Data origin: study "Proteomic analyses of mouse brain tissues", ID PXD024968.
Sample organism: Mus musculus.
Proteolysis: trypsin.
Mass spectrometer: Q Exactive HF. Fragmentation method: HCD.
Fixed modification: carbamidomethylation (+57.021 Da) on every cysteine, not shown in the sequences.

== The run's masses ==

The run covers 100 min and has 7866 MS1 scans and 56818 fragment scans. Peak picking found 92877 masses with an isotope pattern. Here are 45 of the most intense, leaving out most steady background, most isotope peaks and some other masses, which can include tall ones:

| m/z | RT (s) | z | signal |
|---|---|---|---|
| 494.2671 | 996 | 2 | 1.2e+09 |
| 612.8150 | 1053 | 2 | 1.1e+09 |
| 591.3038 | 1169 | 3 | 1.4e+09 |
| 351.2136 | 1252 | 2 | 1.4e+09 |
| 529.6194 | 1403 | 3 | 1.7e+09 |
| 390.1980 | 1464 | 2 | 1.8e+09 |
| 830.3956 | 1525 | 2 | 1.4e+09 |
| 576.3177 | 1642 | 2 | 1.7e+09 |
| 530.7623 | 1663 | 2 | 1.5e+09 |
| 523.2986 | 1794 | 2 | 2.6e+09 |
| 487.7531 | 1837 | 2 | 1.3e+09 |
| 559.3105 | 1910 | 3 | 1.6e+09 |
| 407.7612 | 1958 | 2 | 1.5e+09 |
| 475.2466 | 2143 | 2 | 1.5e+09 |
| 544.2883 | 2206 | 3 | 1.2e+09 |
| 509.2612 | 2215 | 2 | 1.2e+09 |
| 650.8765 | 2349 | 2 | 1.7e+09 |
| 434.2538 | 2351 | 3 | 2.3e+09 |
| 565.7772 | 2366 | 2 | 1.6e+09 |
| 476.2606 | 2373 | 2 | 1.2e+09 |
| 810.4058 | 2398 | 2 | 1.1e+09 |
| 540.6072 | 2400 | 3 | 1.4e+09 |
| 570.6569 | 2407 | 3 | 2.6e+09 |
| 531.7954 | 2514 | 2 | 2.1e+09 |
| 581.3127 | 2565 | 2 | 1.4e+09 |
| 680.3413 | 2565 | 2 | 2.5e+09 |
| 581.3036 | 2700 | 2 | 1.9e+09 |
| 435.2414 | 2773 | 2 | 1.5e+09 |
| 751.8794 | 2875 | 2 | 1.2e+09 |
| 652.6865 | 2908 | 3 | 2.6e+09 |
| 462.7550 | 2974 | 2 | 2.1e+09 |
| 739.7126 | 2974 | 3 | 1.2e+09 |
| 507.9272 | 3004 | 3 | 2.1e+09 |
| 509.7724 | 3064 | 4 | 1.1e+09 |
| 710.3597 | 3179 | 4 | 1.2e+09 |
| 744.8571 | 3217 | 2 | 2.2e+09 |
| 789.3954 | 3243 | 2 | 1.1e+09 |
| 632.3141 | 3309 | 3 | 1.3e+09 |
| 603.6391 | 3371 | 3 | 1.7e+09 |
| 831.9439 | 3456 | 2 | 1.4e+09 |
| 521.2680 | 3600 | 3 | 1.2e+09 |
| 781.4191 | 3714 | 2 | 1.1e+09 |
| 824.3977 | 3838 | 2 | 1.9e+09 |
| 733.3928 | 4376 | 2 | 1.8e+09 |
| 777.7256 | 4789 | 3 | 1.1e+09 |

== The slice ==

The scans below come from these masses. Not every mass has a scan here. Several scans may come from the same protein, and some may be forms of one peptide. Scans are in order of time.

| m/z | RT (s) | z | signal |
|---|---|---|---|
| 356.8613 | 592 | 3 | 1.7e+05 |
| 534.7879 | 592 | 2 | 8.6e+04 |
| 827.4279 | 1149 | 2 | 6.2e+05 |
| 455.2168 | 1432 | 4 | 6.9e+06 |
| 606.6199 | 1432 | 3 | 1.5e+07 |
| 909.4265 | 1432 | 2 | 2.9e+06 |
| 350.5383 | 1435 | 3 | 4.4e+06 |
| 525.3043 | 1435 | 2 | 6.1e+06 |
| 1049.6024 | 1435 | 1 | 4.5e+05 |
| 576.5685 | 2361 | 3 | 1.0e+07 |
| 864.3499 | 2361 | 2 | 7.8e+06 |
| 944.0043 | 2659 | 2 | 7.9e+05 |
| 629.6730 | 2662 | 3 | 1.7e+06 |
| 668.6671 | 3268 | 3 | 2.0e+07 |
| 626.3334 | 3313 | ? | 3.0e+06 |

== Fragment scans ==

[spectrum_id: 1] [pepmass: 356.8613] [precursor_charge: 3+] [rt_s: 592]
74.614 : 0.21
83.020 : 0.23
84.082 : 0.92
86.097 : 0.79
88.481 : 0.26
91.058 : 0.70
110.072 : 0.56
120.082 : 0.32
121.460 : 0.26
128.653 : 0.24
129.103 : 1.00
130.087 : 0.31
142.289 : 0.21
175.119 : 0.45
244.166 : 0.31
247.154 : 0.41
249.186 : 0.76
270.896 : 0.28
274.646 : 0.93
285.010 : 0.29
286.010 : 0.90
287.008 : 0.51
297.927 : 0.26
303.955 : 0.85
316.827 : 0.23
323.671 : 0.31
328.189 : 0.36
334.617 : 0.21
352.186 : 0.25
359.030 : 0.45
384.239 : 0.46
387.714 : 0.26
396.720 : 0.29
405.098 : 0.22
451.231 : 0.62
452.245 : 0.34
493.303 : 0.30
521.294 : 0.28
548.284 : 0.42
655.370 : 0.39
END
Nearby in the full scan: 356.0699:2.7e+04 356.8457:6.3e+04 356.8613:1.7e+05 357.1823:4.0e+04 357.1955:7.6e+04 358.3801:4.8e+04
Peptide: VQRHPFER 0.99
Identified fragments:
m/z 110.07: imm(H)
m/z 120.08: imm(F)
m/z 175.12: y1
m/z 274.65: y4++
m/z 384.24: b3
m/z 451.23: y3
m/z 493.30: a4
m/z 521.29: b4
m/z 548.28: y4

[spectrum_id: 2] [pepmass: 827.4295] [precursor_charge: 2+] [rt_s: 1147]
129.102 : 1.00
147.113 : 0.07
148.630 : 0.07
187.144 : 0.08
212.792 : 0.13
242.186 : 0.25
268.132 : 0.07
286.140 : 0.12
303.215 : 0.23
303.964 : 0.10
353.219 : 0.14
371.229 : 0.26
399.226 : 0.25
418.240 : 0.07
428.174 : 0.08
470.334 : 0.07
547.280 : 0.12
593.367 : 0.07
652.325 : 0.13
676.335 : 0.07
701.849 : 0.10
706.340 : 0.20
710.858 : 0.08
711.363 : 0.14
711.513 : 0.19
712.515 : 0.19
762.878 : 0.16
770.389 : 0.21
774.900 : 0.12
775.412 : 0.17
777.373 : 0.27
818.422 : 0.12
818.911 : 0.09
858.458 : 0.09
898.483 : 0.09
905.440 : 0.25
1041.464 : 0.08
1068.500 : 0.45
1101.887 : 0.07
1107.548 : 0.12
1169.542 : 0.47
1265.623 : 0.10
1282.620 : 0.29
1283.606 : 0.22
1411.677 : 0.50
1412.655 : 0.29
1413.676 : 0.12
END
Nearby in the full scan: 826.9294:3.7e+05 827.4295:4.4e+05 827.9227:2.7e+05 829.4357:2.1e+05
Peptide: IKELTYQTEEDRK picked at isotope +1 0.90
Identified fragments:
m/z 129.10: y1-H2O
m/z 147.11: y1
m/z 242.19: b2
m/z 303.22: y2
m/z 353.22: b3-H2O
m/z 371.23: b3
m/z 418.24: y3
m/z 547.28: y4
m/z 676.34: y5
m/z 706.34: y11++
m/z 770.39: y12++
m/z 777.37: y6
m/z 818.42: precursor-NH3++
m/z 905.44: y7
m/z 1068.50: y8
m/z 1169.54: y9
m/z 1265.62: y10-NH3
m/z 1282.62: y10
m/z 1411.68: y11

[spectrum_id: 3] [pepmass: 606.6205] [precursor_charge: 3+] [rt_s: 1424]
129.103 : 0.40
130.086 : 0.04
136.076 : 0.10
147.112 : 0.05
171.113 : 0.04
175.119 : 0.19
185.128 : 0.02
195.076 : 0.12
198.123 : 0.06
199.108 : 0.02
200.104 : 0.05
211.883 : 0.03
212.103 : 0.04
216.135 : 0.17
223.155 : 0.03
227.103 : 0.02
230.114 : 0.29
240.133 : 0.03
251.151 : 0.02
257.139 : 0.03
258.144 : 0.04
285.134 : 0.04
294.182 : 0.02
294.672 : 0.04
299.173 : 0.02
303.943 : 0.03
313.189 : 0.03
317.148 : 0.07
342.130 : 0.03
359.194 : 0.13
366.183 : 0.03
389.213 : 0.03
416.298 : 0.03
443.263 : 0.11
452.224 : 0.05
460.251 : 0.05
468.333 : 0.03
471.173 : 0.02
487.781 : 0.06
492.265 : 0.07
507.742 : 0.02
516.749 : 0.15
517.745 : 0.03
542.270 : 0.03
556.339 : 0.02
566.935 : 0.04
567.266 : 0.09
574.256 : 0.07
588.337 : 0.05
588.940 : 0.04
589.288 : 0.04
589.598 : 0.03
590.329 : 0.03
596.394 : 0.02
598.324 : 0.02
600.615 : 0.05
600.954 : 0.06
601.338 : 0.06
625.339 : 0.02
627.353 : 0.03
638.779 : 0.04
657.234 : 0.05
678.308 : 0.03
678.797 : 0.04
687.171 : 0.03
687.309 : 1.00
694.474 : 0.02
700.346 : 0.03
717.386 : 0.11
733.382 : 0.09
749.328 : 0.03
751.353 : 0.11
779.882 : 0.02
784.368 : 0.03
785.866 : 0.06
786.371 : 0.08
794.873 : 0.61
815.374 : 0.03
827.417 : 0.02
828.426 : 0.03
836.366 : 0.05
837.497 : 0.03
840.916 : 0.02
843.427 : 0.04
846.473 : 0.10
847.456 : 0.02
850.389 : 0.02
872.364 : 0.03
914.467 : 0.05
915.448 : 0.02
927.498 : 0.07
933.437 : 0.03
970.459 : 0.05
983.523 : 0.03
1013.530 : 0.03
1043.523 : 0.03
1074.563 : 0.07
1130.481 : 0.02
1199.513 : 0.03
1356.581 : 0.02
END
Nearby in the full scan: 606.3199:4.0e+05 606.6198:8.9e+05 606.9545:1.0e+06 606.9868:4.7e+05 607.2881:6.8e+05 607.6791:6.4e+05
Peptide: TQSKPEDEADEWARR 0.99
Identified fragments:
m/z 175.12: y1
m/z 198.12: internal-SK-H2O
m/z 199.11: internal-PE-CO
m/z 212.10: b2-H2O
m/z 216.14: internal-SK
m/z 227.10: internal-PE
m/z 230.11: b2
m/z 294.67: y4++
m/z 313.19: internal-SKP
m/z 317.15: b3
m/z 342.13: internal-PED
m/z 359.19: y5++
m/z 452.22: y7++
m/z 471.17: internal-PEDE
m/z 507.74: y8-H2O++
m/z 516.75: y8++
m/z 574.26: y9++
m/z 588.34: y4
m/z 600.62: precursor-H2O+++
m/z 600.95: precursor-NH3+++
m/z 638.78: y10++
m/z 657.23: internal-PEDEAD
m/z 678.31: y11-H2O++
m/z 678.80: y11-NH3++
m/z 687.31: y11++
m/z 700.35: y5-NH3
m/z 717.39: y5
m/z 751.35: y12++
m/z 785.87: y13-H2O++
m/z 786.37: b7
m/z 794.87: y13++
m/z 815.37: y6-NH3
m/z 850.39: y14-NH3++
m/z 1130.48: y9-NH3
m/z 1356.58: y11-NH3
Probable co-eluting peptide: RKPLNIDHLSDDKLR (3+), giving y3 416.30, y6 733.38, b7 837.50, y7 846.47, y8 983.52

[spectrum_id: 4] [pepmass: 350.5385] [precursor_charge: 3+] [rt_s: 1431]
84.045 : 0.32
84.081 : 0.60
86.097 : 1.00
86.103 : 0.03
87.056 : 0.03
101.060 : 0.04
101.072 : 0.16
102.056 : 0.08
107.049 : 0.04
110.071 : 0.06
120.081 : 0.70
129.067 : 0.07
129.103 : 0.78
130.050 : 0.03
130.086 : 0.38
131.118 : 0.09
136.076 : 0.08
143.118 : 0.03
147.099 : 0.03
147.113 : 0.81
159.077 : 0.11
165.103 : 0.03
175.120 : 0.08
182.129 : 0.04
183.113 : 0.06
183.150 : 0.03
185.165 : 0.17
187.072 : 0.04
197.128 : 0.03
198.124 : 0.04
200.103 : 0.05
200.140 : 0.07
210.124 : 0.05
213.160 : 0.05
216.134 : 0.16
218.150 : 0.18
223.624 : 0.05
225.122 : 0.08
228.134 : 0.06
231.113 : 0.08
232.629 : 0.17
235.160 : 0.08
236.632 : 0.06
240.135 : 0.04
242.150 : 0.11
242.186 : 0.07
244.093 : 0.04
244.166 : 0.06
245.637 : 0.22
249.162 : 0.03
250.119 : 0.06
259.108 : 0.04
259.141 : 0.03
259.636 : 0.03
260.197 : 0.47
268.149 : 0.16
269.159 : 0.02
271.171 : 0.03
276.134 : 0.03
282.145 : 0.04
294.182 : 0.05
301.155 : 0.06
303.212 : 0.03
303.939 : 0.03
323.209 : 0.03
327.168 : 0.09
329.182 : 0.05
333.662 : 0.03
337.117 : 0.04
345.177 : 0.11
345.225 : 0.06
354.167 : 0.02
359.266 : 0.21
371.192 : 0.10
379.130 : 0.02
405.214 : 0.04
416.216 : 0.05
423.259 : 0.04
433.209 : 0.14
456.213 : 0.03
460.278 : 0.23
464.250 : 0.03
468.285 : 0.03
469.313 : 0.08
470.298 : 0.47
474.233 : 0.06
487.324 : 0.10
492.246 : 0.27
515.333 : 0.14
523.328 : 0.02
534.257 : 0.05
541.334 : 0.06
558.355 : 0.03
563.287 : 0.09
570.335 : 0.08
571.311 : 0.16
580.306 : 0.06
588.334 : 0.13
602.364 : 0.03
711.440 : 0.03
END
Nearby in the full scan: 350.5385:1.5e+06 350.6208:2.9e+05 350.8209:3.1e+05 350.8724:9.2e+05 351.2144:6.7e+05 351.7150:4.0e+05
Peptide: SKEFAQVIK 0.99
Identified fragments:
m/z 84.05: imm(E-H2O)
m/z 84.08: imm(K-NH3)
m/z 86.10: imm(L/I)
m/z 101.07: imm(Q)
m/z 102.06: imm(E)
m/z 120.08: imm(F)
m/z 129.10: y1-H2O
m/z 130.09: y1-NH3
m/z 147.11: y1
m/z 185.17: internal-VI-CO
m/z 198.12: b2-H2O
m/z 200.10: internal-AQ
m/z 200.14: internal-QV-CO
m/z 213.16: internal-VI
m/z 216.13: b2
m/z 228.13: internal-QV
m/z 242.19: y2-H2O
m/z 244.17: y4++
m/z 260.20: y2
m/z 271.17: y5-NH3++
m/z 282.15: b5++
m/z 327.17: b3-H2O
m/z 345.18: b3
m/z 359.27: y3
m/z 405.21: internal-KEF
m/z 464.25: a4
m/z 469.31: y4-H2O
m/z 470.30: y4-NH3
m/z 474.23: b4-H2O
m/z 487.32: y4
m/z 492.25: b4
m/z 541.33: y5-NH3
m/z 563.29: b5

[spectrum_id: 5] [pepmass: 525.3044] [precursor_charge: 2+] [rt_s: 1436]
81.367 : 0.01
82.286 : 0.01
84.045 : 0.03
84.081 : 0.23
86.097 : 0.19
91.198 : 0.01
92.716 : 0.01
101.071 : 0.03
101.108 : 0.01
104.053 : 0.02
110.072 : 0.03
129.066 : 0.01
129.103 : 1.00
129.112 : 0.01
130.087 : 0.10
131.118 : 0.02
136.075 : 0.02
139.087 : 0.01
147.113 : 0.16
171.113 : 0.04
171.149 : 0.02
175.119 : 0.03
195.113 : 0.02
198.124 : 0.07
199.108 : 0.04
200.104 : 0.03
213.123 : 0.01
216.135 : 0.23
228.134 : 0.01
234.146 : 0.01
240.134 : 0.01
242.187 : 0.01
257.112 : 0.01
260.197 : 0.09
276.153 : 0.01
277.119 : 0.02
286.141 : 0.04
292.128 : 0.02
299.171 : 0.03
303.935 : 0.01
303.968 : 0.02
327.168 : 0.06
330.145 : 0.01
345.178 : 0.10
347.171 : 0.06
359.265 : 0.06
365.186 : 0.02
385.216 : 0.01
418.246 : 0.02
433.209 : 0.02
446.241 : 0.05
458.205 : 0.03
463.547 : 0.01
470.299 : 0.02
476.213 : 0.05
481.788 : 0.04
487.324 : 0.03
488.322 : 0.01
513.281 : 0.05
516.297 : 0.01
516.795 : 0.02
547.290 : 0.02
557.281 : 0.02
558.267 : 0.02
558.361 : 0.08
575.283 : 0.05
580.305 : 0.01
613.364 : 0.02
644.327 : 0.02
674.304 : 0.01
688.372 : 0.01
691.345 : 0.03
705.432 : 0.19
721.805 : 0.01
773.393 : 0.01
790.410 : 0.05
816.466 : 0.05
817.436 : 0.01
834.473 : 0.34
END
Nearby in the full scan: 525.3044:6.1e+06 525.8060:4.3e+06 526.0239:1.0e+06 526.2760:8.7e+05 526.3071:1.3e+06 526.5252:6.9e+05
The same neutral mass as scan 4, in a different charge state and at about the same time. The peaks in common include scan 4's b2, b3, y1, y2, y3 and y4.
Peptide: SKEFAQVIK 0.99
Identified fragments:
m/z 84.05: imm(E-H2O)
m/z 84.08: imm(K-NH3)
m/z 86.10: imm(L/I)
m/z 101.07: imm(Q)
m/z 101.11: imm(K)
m/z 129.10: y1-H2O
m/z 130.09: y1-NH3
m/z 147.11: y1
m/z 198.12: b2-H2O
m/z 199.11: b2-NH3
m/z 200.10: internal-AQ
m/z 216.14: b2
m/z 228.13: internal-QV
m/z 242.19: y2-H2O
m/z 260.20: y2
m/z 277.12: internal-EF
m/z 299.17: internal-AQV
m/z 327.17: b3-H2O
m/z 345.18: b3
m/z 347.17: internal-FAQ
m/z 359.27: y3
m/z 446.24: internal-FAQV
m/z 470.30: y4-NH3
m/z 476.21: internal-EFAQ
m/z 481.79: y8++
m/z 487.32: y4
m/z 516.30: precursor-H2O++
m/z 516.80: precursor-NH3++
m/z 558.36: y5
m/z 691.35: b6
m/z 705.43: y6
m/z 790.41: b7
m/z 816.47: y7-H2O
m/z 834.47: y7

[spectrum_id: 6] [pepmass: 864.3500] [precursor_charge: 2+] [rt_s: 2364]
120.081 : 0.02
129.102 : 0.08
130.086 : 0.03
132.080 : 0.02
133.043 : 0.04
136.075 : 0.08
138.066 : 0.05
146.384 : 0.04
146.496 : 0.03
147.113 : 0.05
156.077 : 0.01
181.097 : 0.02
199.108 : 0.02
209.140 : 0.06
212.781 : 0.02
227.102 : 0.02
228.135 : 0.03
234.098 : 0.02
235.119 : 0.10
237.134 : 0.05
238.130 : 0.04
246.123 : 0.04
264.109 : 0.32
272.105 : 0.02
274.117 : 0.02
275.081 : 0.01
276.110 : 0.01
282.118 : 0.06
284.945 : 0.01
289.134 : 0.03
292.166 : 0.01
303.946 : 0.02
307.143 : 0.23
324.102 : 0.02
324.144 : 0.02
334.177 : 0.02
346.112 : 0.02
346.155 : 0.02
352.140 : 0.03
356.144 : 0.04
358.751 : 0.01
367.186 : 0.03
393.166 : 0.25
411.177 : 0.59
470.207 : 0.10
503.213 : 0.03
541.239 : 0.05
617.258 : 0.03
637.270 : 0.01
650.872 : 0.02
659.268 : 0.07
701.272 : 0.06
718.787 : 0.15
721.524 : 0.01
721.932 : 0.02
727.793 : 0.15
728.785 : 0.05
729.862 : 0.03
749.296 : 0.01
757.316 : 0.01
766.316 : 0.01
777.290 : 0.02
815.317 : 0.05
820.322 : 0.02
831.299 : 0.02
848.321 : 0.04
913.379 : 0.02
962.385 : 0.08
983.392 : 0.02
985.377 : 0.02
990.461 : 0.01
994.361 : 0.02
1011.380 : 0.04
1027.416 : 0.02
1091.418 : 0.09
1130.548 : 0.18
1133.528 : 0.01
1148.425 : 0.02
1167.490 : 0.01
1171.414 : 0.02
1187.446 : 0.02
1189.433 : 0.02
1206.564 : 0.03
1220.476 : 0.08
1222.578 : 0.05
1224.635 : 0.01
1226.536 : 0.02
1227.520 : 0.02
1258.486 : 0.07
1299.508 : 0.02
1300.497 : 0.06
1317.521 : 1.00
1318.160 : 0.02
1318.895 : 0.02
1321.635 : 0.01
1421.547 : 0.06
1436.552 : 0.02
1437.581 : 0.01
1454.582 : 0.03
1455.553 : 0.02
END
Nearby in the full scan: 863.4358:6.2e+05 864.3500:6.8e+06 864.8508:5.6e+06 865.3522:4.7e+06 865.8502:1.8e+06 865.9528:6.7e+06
Peptide: SWHPEEFNCAYCK 0.99
Identified fragments:
m/z 120.08: imm(F)
m/z 129.10: y1-H2O
m/z 130.09: y1-NH3
m/z 133.04: imm(C(cam))
m/z 136.08: imm(Y)
m/z 147.11: y1
m/z 199.11: internal-PE-CO
m/z 227.10: internal-PE
m/z 235.12: internal-HP
m/z 246.12: a2
m/z 274.12: b2
m/z 275.08: internal-NC
m/z 289.13: y2-H2O
m/z 307.14: y2
m/z 324.10: internal-YC
m/z 324.14: internal-WH
m/z 356.14: internal-PEE
m/z 393.17: b3-H2O
m/z 411.18: b3
m/z 470.21: y3
m/z 503.21: internal-PEEF
m/z 541.24: y4
m/z 617.26: internal-PEEFN
m/z 637.27: b5
m/z 659.27: y10++
m/z 701.27: y5
m/z 718.79: y11-H2O++
m/z 727.79: y11++
m/z 766.32: b6
m/z 777.29: internal-PEEFNC
m/z 815.32: y6
m/z 913.38: b7
m/z 962.39: y7
m/z 1027.42: b8
m/z 1091.42: y8
m/z 1187.45: b9
m/z 1220.48: y9
m/z 1258.49: b10
m/z 1299.51: y10-H2O
m/z 1300.50: y10-NH3
m/z 1317.52: y10
m/z 1421.55: b11
m/z 1436.55: y11-H2O
m/z 1454.58: y11

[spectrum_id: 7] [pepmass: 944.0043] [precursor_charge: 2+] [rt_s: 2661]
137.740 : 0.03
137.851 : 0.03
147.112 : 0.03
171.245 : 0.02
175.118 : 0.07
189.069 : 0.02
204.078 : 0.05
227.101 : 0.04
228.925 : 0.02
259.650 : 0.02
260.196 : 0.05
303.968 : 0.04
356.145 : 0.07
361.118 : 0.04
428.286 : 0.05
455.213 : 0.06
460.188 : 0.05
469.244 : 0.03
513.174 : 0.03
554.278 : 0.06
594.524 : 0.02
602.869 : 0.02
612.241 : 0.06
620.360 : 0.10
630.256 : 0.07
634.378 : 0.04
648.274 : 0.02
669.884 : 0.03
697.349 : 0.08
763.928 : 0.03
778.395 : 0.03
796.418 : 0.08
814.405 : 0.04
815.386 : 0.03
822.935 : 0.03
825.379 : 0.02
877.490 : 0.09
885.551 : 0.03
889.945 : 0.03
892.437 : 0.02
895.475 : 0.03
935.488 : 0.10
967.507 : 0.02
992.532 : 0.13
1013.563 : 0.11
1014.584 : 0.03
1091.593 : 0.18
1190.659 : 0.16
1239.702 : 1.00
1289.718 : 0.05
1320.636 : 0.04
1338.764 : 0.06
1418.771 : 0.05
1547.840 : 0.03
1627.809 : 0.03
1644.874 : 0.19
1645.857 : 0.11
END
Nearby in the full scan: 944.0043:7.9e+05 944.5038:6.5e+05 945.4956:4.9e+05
Peptide: GGKPEEVVVDGSVSSTVLK 0.99
Identified fragments:
m/z 147.11: y1
m/z 260.20: y2
m/z 356.15: internal-PEE
m/z 455.21: internal-PEEV
m/z 469.24: b5
m/z 554.28: internal-PEEVV
m/z 634.38: y6
m/z 697.35: b7
m/z 778.40: b8-H2O
m/z 796.42: b8
m/z 814.41: b17++
m/z 822.94: y16++
m/z 877.49: y9
m/z 895.48: b9
m/z 935.49: precursor-NH3++
m/z 992.53: y10
m/z 1091.59: y11
m/z 1190.66: y12
m/z 1289.72: y13
m/z 1418.77: y14
m/z 1547.84: y15
m/z 1627.81: b17
m/z 1644.87: y16

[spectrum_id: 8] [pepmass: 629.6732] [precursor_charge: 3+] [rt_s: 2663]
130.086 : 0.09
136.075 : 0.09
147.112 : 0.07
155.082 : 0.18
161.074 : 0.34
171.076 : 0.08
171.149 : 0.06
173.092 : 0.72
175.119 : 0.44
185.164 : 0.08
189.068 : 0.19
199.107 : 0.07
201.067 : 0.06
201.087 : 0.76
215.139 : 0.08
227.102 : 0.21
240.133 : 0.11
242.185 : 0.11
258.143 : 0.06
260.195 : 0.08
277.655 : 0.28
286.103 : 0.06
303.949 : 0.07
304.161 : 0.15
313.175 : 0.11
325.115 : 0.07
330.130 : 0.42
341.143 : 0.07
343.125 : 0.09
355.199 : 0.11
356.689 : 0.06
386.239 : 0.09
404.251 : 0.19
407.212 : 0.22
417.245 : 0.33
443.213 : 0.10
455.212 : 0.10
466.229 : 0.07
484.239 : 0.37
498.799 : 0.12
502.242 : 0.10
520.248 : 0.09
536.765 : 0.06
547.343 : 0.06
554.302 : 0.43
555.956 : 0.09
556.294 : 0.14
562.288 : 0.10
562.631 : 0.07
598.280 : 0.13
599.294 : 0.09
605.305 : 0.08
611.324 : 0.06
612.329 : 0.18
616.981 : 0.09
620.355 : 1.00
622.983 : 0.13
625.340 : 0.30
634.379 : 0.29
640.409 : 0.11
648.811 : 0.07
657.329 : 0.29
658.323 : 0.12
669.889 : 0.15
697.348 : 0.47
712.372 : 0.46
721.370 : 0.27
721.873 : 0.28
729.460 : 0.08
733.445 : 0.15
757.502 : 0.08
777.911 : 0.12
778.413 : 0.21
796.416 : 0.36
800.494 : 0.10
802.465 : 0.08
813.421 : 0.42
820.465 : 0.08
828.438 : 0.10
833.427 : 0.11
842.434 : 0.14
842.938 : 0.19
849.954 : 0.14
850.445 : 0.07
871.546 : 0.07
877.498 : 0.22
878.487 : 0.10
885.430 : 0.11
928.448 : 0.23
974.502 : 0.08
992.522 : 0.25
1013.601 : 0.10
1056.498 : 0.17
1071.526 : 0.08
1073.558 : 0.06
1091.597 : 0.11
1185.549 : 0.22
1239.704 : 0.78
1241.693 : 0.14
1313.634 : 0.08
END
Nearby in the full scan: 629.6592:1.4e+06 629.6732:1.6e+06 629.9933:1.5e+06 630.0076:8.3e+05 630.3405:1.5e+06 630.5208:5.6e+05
The same neutral mass as scan 7, in a different charge state and at about the same time. Shared peaks include that scan's b7, b8, y1, y2, y6, y9, y10 and y11.
Peptide: GGKPEEVVVDGSVSSTVLK 0.99
Identified fragments:
m/z 130.09: y1-NH3
m/z 147.11: y1
m/z 242.19: y2-H2O
m/z 260.20: y2
m/z 547.34: y5
m/z 598.28: b6
m/z 634.38: y6
m/z 697.35: b7
m/z 733.45: y7
m/z 778.41: b8-H2O
m/z 796.42: b8
m/z 802.47: y8-H2O
m/z 820.47: y8
m/z 877.50: y9
m/z 974.50: y10-H2O
m/z 992.52: y10
m/z 1091.60: y11

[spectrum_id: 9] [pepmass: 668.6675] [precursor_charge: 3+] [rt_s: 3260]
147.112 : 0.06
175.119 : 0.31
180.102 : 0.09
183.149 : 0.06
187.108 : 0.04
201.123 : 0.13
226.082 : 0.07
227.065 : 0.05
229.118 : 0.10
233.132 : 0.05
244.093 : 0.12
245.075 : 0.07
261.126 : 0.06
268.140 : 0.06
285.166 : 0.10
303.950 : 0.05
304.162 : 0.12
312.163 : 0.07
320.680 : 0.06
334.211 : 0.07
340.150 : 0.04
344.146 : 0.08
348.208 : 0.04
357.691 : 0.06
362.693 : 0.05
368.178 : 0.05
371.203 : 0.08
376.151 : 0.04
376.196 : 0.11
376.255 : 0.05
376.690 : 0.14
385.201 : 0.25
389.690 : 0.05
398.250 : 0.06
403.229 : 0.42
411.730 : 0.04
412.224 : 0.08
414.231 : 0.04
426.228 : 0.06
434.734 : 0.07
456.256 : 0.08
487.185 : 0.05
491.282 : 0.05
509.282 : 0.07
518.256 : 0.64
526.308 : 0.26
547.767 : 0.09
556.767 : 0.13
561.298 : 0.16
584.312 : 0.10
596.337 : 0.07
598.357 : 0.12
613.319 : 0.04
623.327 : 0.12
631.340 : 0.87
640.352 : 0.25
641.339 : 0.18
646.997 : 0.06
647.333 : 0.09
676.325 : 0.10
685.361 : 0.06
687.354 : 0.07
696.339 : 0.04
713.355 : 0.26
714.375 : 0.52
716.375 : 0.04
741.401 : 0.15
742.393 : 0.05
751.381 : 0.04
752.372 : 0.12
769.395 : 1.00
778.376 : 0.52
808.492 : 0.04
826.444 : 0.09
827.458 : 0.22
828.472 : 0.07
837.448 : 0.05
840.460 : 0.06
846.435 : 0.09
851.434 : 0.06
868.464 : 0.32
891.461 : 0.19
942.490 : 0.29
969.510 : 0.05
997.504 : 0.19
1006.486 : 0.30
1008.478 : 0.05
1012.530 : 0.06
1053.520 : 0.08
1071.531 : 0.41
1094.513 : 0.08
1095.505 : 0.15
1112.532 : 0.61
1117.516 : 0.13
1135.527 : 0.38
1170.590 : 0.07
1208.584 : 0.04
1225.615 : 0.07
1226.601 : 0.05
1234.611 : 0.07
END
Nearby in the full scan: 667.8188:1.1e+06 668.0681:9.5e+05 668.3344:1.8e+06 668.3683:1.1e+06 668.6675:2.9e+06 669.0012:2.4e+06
Peptide: unidentified

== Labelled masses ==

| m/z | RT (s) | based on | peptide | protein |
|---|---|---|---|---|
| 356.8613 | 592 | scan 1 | VQRHPFER | Cluh |
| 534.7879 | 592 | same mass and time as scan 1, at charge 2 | VQRHPFER | Cluh |
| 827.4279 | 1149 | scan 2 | IKELTYQTEEDRK picked at isotope +1 | Myh7 |
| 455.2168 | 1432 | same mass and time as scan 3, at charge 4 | TQSKPEDEADEWARR | Ldb3 |
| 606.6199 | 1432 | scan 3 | TQSKPEDEADEWARR | Ldb3 |
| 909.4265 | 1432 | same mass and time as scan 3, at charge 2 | TQSKPEDEADEWARR | Ldb3 |
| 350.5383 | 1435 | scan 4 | SKEFAQVIK | Fh |
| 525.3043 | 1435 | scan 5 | SKEFAQVIK | Fh |
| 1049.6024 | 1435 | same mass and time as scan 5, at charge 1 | SKEFAQVIK | Fh |
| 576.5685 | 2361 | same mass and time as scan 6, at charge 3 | SWHPEEFNCAYCK | Ldb3 |
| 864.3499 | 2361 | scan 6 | SWHPEEFNCAYCK | Ldb3 |
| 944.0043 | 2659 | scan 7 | GGKPEEVVVDGSVSSTVLK | Col14a1 |
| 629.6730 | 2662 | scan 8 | GGKPEEVVVDGSVSSTVLK | Col14a1 |
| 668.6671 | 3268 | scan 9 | unassigned | - |
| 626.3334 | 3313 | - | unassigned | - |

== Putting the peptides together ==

- Scans 3 and 6: 2 peptides of LIM domain-binding protein 3 (Ldb3, Q9JKS4). These scans cover residues 249-263 and 565-577 of its 723 residues.